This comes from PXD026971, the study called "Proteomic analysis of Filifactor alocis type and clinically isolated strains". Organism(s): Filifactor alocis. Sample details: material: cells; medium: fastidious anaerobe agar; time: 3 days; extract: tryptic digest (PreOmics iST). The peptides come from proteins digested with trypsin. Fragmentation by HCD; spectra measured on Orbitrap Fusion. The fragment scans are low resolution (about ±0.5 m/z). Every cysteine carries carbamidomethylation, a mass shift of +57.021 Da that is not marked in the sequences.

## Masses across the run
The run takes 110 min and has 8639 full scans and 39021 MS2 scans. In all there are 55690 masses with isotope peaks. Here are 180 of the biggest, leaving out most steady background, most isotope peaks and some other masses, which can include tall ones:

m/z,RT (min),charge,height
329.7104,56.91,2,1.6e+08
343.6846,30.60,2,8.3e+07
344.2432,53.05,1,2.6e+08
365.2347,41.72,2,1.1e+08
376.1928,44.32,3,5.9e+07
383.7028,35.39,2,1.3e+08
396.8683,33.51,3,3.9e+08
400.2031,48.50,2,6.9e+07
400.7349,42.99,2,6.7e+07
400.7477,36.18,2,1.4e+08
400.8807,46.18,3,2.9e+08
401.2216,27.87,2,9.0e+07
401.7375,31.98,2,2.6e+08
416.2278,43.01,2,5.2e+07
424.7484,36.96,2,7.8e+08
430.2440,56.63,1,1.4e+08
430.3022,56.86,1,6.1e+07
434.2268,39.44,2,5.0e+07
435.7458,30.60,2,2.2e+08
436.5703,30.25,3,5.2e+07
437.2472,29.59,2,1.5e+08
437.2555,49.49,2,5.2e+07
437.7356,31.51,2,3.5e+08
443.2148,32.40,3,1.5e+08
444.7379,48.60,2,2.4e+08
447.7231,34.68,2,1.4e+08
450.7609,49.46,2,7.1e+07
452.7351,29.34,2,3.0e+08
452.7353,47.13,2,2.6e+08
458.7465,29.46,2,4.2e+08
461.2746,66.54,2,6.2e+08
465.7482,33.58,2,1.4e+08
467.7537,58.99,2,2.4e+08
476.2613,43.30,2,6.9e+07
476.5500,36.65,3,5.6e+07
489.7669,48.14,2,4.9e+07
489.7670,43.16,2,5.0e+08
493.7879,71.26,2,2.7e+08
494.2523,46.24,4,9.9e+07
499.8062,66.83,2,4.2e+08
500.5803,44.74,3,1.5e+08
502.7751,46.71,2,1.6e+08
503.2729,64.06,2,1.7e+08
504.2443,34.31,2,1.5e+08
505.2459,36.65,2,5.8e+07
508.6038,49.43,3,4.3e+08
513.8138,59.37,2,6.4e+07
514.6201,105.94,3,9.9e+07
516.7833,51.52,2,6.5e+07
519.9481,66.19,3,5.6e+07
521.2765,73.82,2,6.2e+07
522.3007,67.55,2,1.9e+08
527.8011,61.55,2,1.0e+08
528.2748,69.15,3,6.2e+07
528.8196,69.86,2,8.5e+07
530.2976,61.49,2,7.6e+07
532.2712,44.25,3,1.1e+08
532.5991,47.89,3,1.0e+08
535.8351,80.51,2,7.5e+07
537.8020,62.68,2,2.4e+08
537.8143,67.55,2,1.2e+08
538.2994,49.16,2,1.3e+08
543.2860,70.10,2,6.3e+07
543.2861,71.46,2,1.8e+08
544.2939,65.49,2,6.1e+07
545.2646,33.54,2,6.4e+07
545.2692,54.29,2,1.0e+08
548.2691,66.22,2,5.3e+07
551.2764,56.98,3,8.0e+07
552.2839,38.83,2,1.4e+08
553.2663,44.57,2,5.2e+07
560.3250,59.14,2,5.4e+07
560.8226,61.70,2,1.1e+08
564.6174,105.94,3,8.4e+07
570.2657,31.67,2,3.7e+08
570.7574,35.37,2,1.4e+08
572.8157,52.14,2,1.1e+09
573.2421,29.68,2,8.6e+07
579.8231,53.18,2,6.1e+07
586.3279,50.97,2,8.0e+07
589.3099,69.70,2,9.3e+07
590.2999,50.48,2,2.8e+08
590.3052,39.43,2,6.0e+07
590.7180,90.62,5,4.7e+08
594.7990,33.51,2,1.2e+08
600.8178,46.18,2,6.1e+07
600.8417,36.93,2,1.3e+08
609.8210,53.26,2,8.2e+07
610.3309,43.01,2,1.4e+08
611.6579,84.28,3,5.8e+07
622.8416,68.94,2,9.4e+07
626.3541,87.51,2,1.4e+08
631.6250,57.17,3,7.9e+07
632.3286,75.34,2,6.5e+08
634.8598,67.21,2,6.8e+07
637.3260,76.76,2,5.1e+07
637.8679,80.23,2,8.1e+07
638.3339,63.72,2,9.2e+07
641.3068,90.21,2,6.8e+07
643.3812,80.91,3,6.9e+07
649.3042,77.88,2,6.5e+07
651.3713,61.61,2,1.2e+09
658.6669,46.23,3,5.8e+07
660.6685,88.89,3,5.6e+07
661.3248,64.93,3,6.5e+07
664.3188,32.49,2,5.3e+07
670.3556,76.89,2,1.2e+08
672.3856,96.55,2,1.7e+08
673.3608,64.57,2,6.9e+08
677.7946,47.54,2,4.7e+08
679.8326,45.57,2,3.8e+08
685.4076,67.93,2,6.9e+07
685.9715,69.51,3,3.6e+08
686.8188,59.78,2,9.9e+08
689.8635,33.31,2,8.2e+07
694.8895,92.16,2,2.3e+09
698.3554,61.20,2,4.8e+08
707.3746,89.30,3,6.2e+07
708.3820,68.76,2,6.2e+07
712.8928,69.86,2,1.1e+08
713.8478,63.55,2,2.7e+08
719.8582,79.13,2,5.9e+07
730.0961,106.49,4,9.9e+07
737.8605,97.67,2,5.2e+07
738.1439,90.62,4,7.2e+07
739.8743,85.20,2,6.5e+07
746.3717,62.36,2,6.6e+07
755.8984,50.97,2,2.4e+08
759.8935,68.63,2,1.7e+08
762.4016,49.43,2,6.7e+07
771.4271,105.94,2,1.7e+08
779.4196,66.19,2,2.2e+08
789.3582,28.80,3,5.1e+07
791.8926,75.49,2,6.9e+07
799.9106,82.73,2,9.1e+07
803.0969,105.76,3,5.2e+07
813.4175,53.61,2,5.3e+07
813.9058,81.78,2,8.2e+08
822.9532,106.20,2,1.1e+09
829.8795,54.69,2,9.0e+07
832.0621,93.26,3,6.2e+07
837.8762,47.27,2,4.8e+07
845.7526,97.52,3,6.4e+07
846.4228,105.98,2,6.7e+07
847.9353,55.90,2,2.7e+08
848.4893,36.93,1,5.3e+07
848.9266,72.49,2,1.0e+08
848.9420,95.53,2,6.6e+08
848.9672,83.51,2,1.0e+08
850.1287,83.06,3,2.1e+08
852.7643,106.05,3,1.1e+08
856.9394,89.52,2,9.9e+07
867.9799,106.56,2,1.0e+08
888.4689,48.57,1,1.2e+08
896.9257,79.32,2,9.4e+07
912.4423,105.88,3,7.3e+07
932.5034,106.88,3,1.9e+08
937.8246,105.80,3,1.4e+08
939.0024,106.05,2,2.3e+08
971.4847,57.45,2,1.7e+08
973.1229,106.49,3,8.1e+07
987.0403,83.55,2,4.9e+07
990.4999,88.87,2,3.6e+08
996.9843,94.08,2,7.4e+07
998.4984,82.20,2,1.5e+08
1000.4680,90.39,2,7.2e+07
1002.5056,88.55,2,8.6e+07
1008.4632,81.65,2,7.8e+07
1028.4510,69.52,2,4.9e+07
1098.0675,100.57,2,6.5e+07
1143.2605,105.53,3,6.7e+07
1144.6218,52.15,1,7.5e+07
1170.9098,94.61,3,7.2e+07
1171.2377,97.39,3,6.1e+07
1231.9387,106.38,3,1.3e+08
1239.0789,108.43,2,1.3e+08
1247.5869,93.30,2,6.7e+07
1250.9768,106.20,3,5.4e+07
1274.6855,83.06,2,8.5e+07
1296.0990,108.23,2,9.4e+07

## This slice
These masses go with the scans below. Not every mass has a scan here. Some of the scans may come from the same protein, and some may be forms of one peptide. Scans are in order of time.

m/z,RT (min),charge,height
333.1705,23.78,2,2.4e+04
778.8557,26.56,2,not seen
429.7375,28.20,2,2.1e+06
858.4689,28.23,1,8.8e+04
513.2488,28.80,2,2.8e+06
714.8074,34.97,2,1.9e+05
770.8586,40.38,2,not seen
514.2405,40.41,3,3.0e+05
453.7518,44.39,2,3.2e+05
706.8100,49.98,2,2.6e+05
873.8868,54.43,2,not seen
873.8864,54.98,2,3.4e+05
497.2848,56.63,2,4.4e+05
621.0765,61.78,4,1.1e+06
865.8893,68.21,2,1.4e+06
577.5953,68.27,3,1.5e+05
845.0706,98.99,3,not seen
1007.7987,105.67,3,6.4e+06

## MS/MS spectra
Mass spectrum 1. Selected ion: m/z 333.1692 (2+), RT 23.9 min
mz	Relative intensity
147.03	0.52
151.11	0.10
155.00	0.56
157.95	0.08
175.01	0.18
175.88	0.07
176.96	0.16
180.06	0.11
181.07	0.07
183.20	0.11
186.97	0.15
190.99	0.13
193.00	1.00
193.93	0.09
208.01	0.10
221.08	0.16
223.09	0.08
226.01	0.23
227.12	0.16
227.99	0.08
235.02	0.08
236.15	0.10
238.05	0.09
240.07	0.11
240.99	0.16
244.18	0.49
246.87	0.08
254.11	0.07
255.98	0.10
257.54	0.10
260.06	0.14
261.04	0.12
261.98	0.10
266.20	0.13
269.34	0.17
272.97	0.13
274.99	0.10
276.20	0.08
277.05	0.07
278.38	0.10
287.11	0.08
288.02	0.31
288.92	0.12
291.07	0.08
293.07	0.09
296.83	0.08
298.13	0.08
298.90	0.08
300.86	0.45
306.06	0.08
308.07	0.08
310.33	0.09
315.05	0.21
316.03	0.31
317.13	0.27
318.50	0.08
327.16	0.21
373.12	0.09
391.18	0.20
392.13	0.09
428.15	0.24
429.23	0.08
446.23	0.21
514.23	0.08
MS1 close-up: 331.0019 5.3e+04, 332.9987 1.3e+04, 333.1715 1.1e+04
Plausible peptides: not identified

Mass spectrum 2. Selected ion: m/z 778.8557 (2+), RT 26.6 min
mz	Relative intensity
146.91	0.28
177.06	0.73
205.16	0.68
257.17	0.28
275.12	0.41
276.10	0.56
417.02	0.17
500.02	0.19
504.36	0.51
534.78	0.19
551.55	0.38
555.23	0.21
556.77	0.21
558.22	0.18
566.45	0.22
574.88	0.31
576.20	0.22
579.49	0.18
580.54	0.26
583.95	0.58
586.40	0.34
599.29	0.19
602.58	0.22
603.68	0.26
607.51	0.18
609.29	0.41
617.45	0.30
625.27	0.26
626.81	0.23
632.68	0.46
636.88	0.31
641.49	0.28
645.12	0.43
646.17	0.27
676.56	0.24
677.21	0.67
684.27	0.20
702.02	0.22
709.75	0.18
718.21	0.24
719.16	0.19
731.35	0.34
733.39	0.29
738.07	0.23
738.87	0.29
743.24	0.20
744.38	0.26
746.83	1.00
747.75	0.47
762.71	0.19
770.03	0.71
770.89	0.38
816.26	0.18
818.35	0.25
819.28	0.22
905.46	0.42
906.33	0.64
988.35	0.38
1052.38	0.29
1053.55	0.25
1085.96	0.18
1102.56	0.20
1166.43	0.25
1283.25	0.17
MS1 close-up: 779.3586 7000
Plausible peptides: {"GFADNM[Oxidation]SSNINDKK": "99%"}
Protein: UBA/TS-N domain protein (HMPREF0389_00689, D6GPR6)
Interpreted peaks:
* 177.06 = a2
* 770.03 = prec-H2O(2+)
* 205.16 = b2
* 677.21 = y12(2+)
* 583.95 = y10(2+)
* 276.10 = b3
* 504.36 = y4
* 905.46 = y8
* 275.12 = y2
* 731.35 = y6
* 617.45 = y5
* 1052.38 = y9
* 146.91 = y1
* 641.49 = y11(2+)
* 257.17 = y2-H2O
* 1166.43 = y10
* 818.35 = y7
* 599.29 = y5-H2O

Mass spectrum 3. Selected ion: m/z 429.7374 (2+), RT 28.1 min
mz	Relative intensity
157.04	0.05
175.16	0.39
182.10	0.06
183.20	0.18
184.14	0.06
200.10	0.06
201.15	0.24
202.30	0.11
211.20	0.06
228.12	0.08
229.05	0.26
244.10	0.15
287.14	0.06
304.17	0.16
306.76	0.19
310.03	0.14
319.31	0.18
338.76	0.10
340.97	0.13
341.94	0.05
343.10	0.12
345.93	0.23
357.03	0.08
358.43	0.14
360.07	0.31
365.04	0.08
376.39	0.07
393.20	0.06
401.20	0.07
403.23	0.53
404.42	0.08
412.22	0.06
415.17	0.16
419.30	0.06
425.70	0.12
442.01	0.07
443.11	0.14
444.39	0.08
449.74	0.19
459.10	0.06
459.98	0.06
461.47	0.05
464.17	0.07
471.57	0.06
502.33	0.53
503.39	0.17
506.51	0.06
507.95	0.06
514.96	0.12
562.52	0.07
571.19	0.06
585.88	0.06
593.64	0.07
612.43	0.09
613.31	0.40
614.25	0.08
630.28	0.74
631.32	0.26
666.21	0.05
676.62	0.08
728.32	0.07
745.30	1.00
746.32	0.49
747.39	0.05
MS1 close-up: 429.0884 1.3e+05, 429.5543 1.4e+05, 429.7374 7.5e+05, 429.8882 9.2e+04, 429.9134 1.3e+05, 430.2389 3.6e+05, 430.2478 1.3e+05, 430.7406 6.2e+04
Plausible peptides: {"IDQVVER": "98%"}
Protein: UBA/TS-N domain protein (HMPREF0389_00689, D6GPR6)
Interpreted peaks:
* 745.30 = y6
* 630.28 = y5
* 403.23 = y3
* 502.33 = y4
* 746.32 = y6 isotope
* 613.31 = y5-NH3
* 175.16 = y1
* 631.32 = y5 isotope
* 229.05 = b2
* 201.15 = a2
* 503.39 = y4 isotope
* 304.17 = y2
* 614.25 = y5-NH3 isotope
* 404.42 = y3 isotope
* 728.32 = y6-NH3
* 211.20 = b2-H2O
* 287.14 = y2-NH3
* 157.04 = y1-H2O

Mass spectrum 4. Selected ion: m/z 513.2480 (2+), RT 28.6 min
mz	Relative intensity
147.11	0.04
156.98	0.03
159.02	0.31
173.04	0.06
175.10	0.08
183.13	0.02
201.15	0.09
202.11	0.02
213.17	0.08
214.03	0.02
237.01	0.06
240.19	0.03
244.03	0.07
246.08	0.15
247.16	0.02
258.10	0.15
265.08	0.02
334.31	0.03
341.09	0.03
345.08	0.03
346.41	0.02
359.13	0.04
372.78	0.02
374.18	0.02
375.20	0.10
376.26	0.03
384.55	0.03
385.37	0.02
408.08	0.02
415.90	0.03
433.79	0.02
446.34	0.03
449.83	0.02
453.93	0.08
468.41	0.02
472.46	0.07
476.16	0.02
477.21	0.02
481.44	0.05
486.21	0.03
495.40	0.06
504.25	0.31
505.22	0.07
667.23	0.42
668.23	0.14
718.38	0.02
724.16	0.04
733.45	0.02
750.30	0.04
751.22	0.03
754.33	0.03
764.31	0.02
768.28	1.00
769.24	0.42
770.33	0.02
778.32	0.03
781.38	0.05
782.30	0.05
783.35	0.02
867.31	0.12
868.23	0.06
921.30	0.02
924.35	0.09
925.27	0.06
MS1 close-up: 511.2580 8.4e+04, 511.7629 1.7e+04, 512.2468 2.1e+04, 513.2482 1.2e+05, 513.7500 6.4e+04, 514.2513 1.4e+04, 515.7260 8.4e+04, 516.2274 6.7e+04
Plausible peptides: {"TGVTYEEAR": "99%"}
Protein: UBA/TS-N domain protein (HMPREF0389_00689, D6GPR6)
Interpreted peaks:
* 768.28 = y6
* 769.24 = y6 isotope
* 667.23 = y5
* 159.02 = b2
* 246.08 = y2
* 258.10 = b3
* 668.23 = y5 isotope
* 867.31 = y7
* 375.20 = y3
* 924.35 = y8
* 453.93 = y8-H2O(2+)
* 175.10 = y1
* 925.27 = y8 isotope
* 868.23 = y7 isotope
* 750.30 = y6-H2O
* 359.13 = b4
* 341.09 = b4-H2O
* 486.21 = y4-H2O
* 240.19 = b3-H2O
* 156.98 = y1-H2O
* 376.26 = y3 isotope

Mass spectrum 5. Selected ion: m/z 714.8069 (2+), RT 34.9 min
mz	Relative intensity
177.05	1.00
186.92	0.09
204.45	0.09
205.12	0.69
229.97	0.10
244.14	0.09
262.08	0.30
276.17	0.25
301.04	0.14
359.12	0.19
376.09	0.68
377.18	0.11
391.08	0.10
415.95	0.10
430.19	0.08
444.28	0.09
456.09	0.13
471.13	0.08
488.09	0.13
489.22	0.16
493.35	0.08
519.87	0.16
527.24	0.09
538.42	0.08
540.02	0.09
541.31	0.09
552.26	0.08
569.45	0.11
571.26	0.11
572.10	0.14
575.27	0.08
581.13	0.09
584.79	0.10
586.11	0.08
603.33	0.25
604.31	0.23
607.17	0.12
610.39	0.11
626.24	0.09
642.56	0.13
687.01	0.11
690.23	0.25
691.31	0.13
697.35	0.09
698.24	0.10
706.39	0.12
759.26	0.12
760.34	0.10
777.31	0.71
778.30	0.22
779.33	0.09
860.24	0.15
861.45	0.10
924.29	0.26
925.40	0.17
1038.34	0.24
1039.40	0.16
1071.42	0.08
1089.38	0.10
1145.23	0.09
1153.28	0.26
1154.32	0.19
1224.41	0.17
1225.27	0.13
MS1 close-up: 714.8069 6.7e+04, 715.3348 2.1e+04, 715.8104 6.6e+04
Relative to scan 2, the neutral mass is about 128.10 Da lighter. The peaks in common include that scan's b2 and b3. Moved by the same mass: that scan's y4 to 376.09 (y3 here), y5 to 489.22 (y4 here), y6 to 603.33 (y5 here), y7 to 690.23 (y6 here), y8 to 777.31 (y7 here).
Plausible peptides: {"GFADNM[Oxidation]SSNINDK": "99%"}
Protein: UBA/TS-N domain protein (HMPREF0389_00689, D6GPR6)
Interpreted peaks:
* 177.05 = a2
* 777.31 = y7
* 205.12 = b2
* 376.09 = y3
* 262.08 = y2
* 924.29 = y8
* 1153.28 = y10
* 690.23 = y6
* 603.33 = y5
* 276.17 = b3
* 1038.34 = y9
* 778.30 = y7 isotope
* 359.12 = y3-NH3
* 1154.32 = y10 isotope
* 925.40 = y8 isotope
* 1224.41 = y11
* 1039.40 = y9 isotope
* 489.22 = y4
* 519.87 = y9(2+)
* 1225.27 = y11 isotope
* 488.09 = b5-NH3
* 691.31 = y6 isotope
* 759.26 = y7-H2O
* 377.18 = y3 isotope
* 391.08 = b4
* 186.92 = b2-H2O
* 471.13 = y4-H2O

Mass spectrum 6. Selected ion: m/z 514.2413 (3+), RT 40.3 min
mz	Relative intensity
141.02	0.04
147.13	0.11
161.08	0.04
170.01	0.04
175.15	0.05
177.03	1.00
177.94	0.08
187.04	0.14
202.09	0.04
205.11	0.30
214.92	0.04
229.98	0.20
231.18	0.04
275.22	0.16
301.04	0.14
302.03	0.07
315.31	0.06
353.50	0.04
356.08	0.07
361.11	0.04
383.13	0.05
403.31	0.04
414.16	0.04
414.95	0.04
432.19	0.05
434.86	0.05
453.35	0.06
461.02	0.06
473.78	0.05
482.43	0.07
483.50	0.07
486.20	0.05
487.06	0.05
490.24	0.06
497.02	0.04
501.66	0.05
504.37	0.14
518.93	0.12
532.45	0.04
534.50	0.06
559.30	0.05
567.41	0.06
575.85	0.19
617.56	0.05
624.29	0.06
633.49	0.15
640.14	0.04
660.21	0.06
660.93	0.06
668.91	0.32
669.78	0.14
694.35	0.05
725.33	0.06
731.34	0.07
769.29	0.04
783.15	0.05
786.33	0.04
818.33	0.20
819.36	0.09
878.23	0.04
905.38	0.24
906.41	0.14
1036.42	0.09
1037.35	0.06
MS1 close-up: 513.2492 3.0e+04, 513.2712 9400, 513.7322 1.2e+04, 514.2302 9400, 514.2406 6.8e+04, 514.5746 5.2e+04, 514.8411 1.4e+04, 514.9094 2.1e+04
Against scan 2, the neutral mass is about 15.99 Da lighter. The peaks in common include scan 2's b2, y1, y2, y4, y6, y7 and y8. Shifted by that mass, divided by the ion's charge: scan 2's y9 to 1036.42, y10(2+) to 575.85, y11(2+) to 633.49, y12(2+) to 668.91.
Plausible peptides: {"GFADNMSSNINDKK": "99%"}
Protein: UBA/TS-N domain protein (HMPREF0389_00689, D6GPR6)
Interpreted peaks:
* 177.03 = a2
* 668.91 = y12(2+)
* 205.11 = b2
* 905.38 = y8
* 818.33 = y7
* 575.85 = y10(2+)
* 275.22 = y2
* 633.49 = y11(2+)
* 504.37 = y4
* 187.04 = b2-H2O
* 906.41 = y8 isotope
* 518.93 = y9(2+)
* 147.13 = y1
* 819.36 = y7 isotope
* 1036.42 = y9
* 731.34 = y6
* 453.35 = y8(2+)
* 486.20 = y4-H2O

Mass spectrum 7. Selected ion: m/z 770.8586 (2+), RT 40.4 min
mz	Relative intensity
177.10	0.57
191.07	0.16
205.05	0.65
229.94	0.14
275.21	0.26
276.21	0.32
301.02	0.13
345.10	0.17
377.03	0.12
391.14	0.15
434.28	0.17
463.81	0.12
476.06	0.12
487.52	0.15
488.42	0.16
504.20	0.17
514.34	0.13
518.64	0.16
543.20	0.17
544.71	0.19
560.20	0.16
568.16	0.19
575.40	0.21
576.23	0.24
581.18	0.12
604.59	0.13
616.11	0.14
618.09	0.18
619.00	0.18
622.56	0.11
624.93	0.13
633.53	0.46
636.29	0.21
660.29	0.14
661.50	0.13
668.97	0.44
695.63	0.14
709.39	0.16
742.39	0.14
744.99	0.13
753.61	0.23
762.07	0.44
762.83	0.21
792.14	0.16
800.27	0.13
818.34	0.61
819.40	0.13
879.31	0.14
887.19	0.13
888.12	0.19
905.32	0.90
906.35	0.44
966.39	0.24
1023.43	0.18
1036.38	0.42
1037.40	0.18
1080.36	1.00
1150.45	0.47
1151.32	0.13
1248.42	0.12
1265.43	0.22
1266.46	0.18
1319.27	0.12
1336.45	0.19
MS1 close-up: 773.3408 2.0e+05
The same neutral mass as scan 6, in a different charge state and at about the same time. The peaks in common include scan 6's y2, y4, y7, y8, y9, y9(2+), y11(2+) and y12(2+).
Plausible peptides: {"GFADNMSSNINDKK": "99%"}
Protein: UBA/TS-N domain protein (HMPREF0389_00689, D6GPR6)
Interpreted peaks:
* 905.32 = y8
* 205.05 = b2
* 818.34 = y7
* 177.10 = a2
* 1150.45 = y10
* 633.53 = y11(2+)
* 762.07 = prec-H2O(2+)
* 668.97 = y12(2+)
* 906.35 = y8 isotope
* 1036.38 = y9
* 276.21 = b3
* 275.21 = y2
* 1265.43 = y11
* 636.29 = b6
* 1336.45 = y12
* 618.09 = b6-H2O
* 504.20 = y4
* 518.64 = y9(2+)
* 792.14 = b8-H2O
* 391.14 = b4
* 742.39 = y13(2+)
* 819.40 = y7 isotope
* 800.27 = y7-H2O
* 1248.42 = b12-H2O or y11-NH3

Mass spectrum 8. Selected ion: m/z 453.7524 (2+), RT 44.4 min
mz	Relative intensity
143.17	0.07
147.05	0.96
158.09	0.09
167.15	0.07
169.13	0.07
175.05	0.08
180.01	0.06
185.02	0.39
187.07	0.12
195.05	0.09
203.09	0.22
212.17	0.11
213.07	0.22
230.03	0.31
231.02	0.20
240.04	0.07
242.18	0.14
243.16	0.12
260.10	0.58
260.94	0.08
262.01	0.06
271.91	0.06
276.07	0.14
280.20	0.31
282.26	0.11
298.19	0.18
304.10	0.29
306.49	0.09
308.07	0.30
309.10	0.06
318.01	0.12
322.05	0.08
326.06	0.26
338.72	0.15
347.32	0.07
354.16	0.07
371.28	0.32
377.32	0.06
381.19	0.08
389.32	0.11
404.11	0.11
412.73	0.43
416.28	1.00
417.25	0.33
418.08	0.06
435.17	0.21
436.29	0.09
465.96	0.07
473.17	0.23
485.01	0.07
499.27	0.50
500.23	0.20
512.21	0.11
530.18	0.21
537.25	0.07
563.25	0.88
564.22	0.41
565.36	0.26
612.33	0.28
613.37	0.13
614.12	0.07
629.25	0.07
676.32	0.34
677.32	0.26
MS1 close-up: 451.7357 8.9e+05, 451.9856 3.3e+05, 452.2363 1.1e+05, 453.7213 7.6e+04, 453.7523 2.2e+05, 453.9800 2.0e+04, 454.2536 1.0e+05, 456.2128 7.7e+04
Plausible peptides: {"ETIM[Oxidation]GVLK": "98%"}
Protein: UBA/TS-N domain protein (HMPREF0389_00689, D6GPR6)
Interpreted peaks:
* 416.28 = y4
* 147.05 = y1
* 563.25 = y5
* 260.10 = y2
* 564.22 = y5 isotope
* 676.32 = y6
* 417.25 = y4 isotope
* 326.06 = b3-H2O
* 473.17 = b4-H2O
* 213.07 = b2-H2O
* 203.09 = a2
* 530.18 = b5-H2O
* 231.02 = b2
* 338.72 = y6(2+)
* 389.32 = y7(2+)
* 282.26 = y5(2+)
* 629.25 = b6-H2O

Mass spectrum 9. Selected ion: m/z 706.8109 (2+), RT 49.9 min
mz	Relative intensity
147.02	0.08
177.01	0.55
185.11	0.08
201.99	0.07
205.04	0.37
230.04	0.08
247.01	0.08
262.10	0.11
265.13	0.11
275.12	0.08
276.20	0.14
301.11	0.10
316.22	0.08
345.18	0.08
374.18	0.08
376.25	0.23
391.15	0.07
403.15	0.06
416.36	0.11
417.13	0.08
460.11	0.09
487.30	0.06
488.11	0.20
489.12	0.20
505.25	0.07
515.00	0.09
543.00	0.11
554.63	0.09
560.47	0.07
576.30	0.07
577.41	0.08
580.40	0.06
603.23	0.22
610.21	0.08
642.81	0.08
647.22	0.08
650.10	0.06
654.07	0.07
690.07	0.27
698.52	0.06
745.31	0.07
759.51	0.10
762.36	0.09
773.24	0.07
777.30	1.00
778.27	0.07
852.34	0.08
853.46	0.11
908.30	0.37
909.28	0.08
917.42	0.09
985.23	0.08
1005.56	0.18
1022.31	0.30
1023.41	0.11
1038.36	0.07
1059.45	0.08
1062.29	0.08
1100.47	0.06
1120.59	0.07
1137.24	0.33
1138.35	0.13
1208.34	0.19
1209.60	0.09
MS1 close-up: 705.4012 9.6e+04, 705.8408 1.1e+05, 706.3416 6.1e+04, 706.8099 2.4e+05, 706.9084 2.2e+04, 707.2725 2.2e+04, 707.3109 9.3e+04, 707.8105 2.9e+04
Compared with scan 5, the neutral mass is about 15.99 Da lighter. Recurring here: scan 5's b2, b3, b4, y2, y3, y5, y6 and y7. Shifted by that mass: that scan's y8 to 908.30, y9 to 1022.31, y10 to 1137.24, y11 to 1208.34.
Plausible peptides: {"GFADNMSSNINDK": "99%"}
Protein: UBA/TS-N domain protein (HMPREF0389_00689, D6GPR6)
Interpreted peaks:
* 777.30 = y7
* 177.01 = a2
* 205.04 = b2
* 908.30 = y8
* 1137.24 = y10
* 1022.31 = y9
* 690.07 = y6
* 376.25 = y3
* 603.23 = y5
* 488.11 = b5-NH3
* 1208.34 = y11
* 276.20 = b3
* 1138.35 = y10 isotope
* 262.10 = y2
* 1023.41 = y9 isotope
* 147.02 = y1
* 909.28 = y8 isotope
* 778.27 = y7 isotope
* 391.15 = b4
* 505.25 = b5
* 487.30 = b5-H2O

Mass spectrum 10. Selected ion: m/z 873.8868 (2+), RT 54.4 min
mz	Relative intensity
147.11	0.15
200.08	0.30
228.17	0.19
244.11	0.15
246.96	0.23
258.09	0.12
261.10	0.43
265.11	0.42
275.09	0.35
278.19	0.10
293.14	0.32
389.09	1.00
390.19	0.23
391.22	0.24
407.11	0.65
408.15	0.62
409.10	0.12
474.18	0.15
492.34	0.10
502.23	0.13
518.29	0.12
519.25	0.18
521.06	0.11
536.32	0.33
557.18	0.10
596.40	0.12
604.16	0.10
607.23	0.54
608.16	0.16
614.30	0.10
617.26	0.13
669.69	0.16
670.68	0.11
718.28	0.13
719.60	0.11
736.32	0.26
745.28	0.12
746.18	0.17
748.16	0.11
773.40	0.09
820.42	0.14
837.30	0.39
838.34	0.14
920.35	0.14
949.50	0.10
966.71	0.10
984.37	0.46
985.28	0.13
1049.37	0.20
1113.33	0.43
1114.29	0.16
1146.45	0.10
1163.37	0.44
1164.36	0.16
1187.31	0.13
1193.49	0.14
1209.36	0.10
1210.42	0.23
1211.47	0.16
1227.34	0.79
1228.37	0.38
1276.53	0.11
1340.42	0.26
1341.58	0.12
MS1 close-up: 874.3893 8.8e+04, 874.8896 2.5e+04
Plausible peptides: {"EYNLNEM[Oxidation]TEAQFNK": "99%"}
Protein: UBA/TS-N domain protein (HMPREF0389_00689, D6GPR6)
Interpreted peaks:
* 389.09 = b3-H2O
* 1227.34 = y10
* 407.11 = b3
* 607.23 = y5
* 984.37 = y8
* 261.10 = y2
* 1113.33 = y9
* 265.11 = a2
* 837.30 = y7
* 1228.37 = y10 isotope
* 275.09 = b2-H2O
* 536.32 = y4
* 293.14 = b2
* 736.32 = y6
* 1340.42 = y11
* 391.22 = y3-NH3
* 1210.42 = y10-NH3
* 519.25 = y4-NH3
* 746.18 = b6-NH3
* 1114.29 = y9 isotope
* 608.16 = y5 isotope
* 147.11 = y1
* 244.11 = y2-NH3
* 1193.49 = b10-H2O
* 838.34 = y7 isotope
* 718.28 = y6-H2O
* 617.26 = b5-NH3
* 502.23 = b4-H2O
* 985.28 = y8 isotope
* 518.29 = y4-H2O
* 745.28 = b6-H2O
* 1341.58 = y11 isotope
* 614.30 = y10(2+)
* 557.18 = y9(2+)

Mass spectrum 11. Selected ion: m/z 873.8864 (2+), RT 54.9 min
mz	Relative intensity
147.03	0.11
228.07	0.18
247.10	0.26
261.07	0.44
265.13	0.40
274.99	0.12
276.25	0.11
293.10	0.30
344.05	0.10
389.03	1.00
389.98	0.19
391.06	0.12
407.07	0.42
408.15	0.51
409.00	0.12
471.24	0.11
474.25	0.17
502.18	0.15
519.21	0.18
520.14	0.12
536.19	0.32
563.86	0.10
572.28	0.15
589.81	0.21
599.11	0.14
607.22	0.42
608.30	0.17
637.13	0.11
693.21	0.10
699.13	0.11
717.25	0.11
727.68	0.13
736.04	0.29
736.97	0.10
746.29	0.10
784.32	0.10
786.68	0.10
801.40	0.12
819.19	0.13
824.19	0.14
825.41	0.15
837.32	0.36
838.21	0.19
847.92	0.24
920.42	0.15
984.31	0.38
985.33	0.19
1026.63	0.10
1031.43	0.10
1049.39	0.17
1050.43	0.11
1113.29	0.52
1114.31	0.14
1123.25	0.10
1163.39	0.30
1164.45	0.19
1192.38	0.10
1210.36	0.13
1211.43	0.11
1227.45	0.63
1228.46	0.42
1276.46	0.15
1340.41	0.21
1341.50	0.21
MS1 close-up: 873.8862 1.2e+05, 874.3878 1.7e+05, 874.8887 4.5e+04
Same precursor as scan 10 and at about the same time. Shared peaks include that scan's y2, y4, y5, y7, y8, y9, y10 and y11.
Plausible peptides: {"EYNLNEM[Oxidation]TEAQFNK": "99%"}
Protein: UBA/TS-N domain protein (HMPREF0389_00689, D6GPR6)
Interpreted peaks:
* 389.03 = b3-H2O
* 1227.45 = y10
* 1113.29 = y9
* 408.15 = y3
* 261.07 = y2
* 1228.46 = y10 isotope
* 407.07 = b3
* 607.22 = y5
* 265.13 = a2
* 984.31 = y8
* 837.32 = y7
* 536.19 = y4
* 293.10 = b2
* 1340.41 = y11
* 1341.50 = y11 isotope
* 838.21 = y7 isotope
* 985.33 = y8 isotope
* 519.21 = y4-NH3
* 608.30 = y5 isotope
* 502.18 = b4-H2O
* 1114.31 = y9 isotope
* 727.68 = y12(2+)
* 520.14 = b4
* 409.00 = y3 isotope
* 274.99 = b2-H2O
* 147.03 = y1
* 1123.25 = b9-NH3
* 746.29 = b6-NH3

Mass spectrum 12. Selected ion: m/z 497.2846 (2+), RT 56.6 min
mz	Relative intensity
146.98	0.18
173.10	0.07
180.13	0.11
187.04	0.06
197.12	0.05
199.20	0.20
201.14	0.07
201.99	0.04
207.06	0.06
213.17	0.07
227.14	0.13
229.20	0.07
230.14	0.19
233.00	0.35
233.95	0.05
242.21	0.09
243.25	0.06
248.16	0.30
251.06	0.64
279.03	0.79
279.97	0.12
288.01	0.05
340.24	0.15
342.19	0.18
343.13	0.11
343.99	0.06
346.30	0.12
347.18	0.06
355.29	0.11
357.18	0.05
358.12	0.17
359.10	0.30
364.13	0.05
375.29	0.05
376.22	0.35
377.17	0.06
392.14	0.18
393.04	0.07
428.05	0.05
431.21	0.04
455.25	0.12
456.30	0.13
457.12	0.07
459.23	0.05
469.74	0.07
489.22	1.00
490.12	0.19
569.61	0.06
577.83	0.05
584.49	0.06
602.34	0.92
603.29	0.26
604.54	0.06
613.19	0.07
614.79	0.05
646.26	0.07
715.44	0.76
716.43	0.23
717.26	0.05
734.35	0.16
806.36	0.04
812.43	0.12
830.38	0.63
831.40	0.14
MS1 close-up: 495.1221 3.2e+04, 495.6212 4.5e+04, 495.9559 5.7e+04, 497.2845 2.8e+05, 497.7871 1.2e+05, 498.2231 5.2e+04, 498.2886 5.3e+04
Plausible peptides: {"YDIIIQTK": "99%"}
Protein: UBA/TS-N domain protein (HMPREF0389_00689, D6GPR6)
Interpreted peaks:
* 489.22 = y4
* 602.34 = y5
* 279.03 = b2
* 715.44 = y6
* 251.06 = a2
* 830.38 = y7
* 376.22 = y3
* 248.16 = y2
* 603.29 = y5 isotope
* 716.43 = y6 isotope
* 230.14 = y2-H2O
* 490.12 = y4 isotope
* 392.14 = b3
* 146.98 = y1
* 358.12 = y6(2+) or y3-H2O
* 831.40 = y7 isotope
* 812.43 = y7-H2O
* 377.17 = y3 isotope
* 364.13 = a3

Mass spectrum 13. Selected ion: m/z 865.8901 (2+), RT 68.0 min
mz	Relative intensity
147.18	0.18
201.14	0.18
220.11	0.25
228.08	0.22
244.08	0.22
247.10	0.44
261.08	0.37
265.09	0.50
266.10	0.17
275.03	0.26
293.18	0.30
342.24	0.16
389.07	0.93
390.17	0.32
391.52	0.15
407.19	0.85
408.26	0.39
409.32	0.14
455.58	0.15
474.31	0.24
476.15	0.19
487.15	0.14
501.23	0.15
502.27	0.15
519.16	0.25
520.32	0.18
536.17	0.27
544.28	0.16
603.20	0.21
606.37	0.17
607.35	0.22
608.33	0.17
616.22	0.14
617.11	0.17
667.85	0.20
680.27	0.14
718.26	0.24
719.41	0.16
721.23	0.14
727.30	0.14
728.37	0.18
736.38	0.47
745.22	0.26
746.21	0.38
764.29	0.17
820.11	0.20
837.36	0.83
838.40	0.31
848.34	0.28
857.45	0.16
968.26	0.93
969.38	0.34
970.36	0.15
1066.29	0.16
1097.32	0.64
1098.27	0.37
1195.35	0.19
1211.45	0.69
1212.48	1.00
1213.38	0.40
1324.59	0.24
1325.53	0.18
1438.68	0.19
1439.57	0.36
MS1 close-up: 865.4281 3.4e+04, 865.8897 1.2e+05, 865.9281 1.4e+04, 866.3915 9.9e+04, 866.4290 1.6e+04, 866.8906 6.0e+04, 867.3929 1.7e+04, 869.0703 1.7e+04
Relative to scan 11, the neutral mass is about 15.99 Da lighter. Shared peaks include that scan's b2, b3, y1, y2, y4, y5 and y7. Moved by the same mass: that scan's y8 to 968.26, y9 to 1097.32, y10 to 1211.45, y11 to 1324.59.
Plausible peptides: {"EYNLNEMTEAQFNK": "99%"}
Protein: UBA/TS-N domain protein (HMPREF0389_00689, D6GPR6)
Interpreted peaks:
* 389.07 = b3-H2O
* 968.26 = y8
* 407.19 = b3
* 837.36 = y7
* 1211.45 = y10
* 1097.32 = y9
* 265.09 = a2
* 736.38 = y6
* 746.21 = b6-NH3
* 261.08 = y2
* 1098.27 = y9 isotope
* 969.38 = y8 isotope
* 390.17 = b3-H2O isotope
* 838.40 = y7 isotope
* 293.18 = b2
* 536.17 = y4
* 745.22 = b6-H2O
* 275.03 = b2-H2O
* 519.16 = y4-NH3
* 1324.59 = y11
* 718.26 = y6-H2O
* 607.35 = y5
* 244.08 = y2-NH3
* 1195.35 = b10
* 1438.68 = y12
* 147.18 = y1
* 1325.53 = y11 isotope
* 606.37 = y10(2+) or a5
* 617.11 = b5-NH3
* 502.27 = b4-H2O
* 616.22 = b5-H2O

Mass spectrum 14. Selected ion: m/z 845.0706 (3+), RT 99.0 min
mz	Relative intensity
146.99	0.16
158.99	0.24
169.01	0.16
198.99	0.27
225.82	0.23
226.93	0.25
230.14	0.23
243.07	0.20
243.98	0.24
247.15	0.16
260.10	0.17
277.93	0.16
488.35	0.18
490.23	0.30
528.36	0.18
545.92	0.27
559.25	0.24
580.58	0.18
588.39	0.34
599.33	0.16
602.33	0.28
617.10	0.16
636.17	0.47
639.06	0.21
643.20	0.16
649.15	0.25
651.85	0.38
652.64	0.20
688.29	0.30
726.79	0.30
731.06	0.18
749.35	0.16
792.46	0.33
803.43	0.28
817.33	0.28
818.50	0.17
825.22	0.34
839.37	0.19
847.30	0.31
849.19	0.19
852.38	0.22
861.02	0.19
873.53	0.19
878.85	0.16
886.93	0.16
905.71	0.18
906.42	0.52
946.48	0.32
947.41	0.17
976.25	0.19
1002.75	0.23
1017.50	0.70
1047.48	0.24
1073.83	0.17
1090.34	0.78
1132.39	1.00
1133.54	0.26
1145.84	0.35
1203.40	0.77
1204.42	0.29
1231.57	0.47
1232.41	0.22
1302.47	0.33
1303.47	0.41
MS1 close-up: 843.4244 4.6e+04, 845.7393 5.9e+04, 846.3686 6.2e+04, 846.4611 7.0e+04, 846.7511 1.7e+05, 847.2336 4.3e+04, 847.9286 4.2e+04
Plausible peptides: {"NESPFREDDIVVDAEEVVDDIK": "99%"}
Protein: UBA/TS-N domain protein (HMPREF0389_00689, D6GPR6)
Interpreted peaks:
* 1132.39 = y10
* 1090.34 = b9
* 1203.40 = b10
* 1017.50 = y9
* 1231.57 = y11
* 651.85 = b11(2+)
* 1145.84 = y20(2+)
* 1302.47 = b11
* 946.48 = y8
* 688.29 = y6
* 490.23 = y4
* 1204.42 = b10 isotope
* 602.33 = b10(2+)
* 817.33 = y7
* 545.92 = b9(2+)
* 1133.54 = y10 isotope
* 226.93 = b2-NH3
* 243.98 = b2
* 1232.41 = y11 isotope
* 243.07 = y2-NH3
* 839.37 = prec-H2O(3+)
* 488.35 = b8(2+)
* 818.50 = y7 isotope
* 260.10 = y2
* 947.41 = y8 isotope
* 146.99 = y1

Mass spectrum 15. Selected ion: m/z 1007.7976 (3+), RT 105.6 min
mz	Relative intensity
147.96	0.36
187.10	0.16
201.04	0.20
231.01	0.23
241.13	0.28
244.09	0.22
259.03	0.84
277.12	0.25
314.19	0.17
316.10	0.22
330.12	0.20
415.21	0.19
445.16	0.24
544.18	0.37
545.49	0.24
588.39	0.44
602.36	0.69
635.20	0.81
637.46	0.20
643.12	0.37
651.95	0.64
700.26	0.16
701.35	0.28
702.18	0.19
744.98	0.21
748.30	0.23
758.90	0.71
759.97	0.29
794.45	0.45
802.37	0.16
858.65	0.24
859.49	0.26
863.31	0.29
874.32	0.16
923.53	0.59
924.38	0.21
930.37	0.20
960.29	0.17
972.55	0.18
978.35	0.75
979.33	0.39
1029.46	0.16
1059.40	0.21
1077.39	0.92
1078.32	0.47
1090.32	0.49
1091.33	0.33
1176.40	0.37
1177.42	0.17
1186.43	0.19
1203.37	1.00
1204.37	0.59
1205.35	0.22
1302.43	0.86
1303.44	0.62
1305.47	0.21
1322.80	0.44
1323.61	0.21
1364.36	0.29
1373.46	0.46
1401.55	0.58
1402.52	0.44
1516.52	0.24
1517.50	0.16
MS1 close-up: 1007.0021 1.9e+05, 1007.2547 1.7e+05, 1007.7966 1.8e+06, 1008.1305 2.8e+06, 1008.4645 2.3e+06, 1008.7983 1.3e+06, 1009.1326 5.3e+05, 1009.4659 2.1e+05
Relative to scan 14, the neutral mass is about 488.18 Da heavier. The peaks in common include scan 14's b2, b9, b9(2+), b10, b10(2+), b11 and b11(2+). Shifted by that mass: that scan's y1 to 635.20 (y5 here), y2 to 748.30 (y6 here), y4 to 978.35 (y8 here), y6 to 1176.40 (y10 here), y7 to 1305.47 (y11 here).
Plausible peptides: {"NESPFREDDIVVDAEEVVDDIKETEE": "99%"}
Protein: UBA/TS-N domain protein (HMPREF0389_00689, D6GPR6)
Interpreted peaks:
* 1203.37 = b10
* 1077.39 = y9
* 1302.43 = b11
* 259.03 = y2-H2O
* 635.20 = y5
* 978.35 = y8
* 758.90 = b13(2+)
* 602.36 = b10(2+)
* 651.95 = b11(2+)
* 1303.44 = b11 isotope
* 923.53 = b16(2+)
* 1204.37 = b10 isotope
* 1401.55 = b12
* 1090.32 = b9
* 1078.32 = y9 isotope
* 1373.46 = b24(2+)
* 794.45 = b14(2+)
* 1402.52 = b12 isotope
* 1322.80 = b23(2+)
* 979.33 = y8 isotope
* 1176.40 = y10
* 147.96 = y1
* 1091.33 = b9 isotope
* 863.31 = y7
* 701.35 = b12(2+)
* 277.12 = y2
* 858.65 = b15(2+)
* 545.49 = b9(2+)
* 1516.52 = b13
* 748.30 = y6
* 244.09 = b2
* 1059.40 = y9-H2O
* 1305.47 = y11
* 1186.43 = b10-NH3
* 1177.42 = y10 isotope
* 960.29 = y8-H2O
* 1517.50 = b13 isotope

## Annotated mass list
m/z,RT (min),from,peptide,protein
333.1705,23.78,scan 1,no label,-
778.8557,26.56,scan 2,GFADNM[Oxidation]SSNINDKK,UBA/TS-N domain protein (D6GPR6)
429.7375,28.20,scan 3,IDQVVER,UBA/TS-N domain protein (D6GPR6)
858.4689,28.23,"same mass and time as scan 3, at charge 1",IDQVVER,UBA/TS-N domain protein (D6GPR6)
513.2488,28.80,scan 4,TGVTYEEAR,UBA/TS-N domain protein (D6GPR6)
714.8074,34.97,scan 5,GFADNM[Oxidation]SSNINDK,UBA/TS-N domain protein (D6GPR6)
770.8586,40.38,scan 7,GFADNMSSNINDKK,UBA/TS-N domain protein (D6GPR6)
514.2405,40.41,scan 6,GFADNMSSNINDKK,UBA/TS-N domain protein (D6GPR6)
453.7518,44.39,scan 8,ETIM[Oxidation]GVLK,UBA/TS-N domain protein (D6GPR6)
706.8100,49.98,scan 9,GFADNMSSNINDK,UBA/TS-N domain protein (D6GPR6)
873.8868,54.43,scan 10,EYNLNEM[Oxidation]TEAQFNK,UBA/TS-N domain protein (D6GPR6)
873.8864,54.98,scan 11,EYNLNEM[Oxidation]TEAQFNK,UBA/TS-N domain protein (D6GPR6)
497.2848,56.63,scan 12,YDIIIQTK,UBA/TS-N domain protein (D6GPR6)
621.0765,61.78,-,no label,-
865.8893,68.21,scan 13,EYNLNEMTEAQFNK,UBA/TS-N domain protein (D6GPR6)
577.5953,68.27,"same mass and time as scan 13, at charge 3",EYNLNEMTEAQFNK,UBA/TS-N domain protein (D6GPR6)
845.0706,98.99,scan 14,NESPFREDDIVVDAEEVVDDIK,UBA/TS-N domain protein (D6GPR6)
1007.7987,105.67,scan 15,NESPFREDDIVVDAEEVVDDIKETEE,UBA/TS-N domain protein (D6GPR6)

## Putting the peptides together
- Scans 2, 3, 4, 5, 6, 7, 8, 9, 10, 11, 12, 13, 14 and 15: 9 peptides of UBA/TS-N domain protein (HMPREF0389_00689, D6GPR6). These scans cover residues 7-22, 45-66, 117-124, 128-141 and 151-176 of its 176 residues.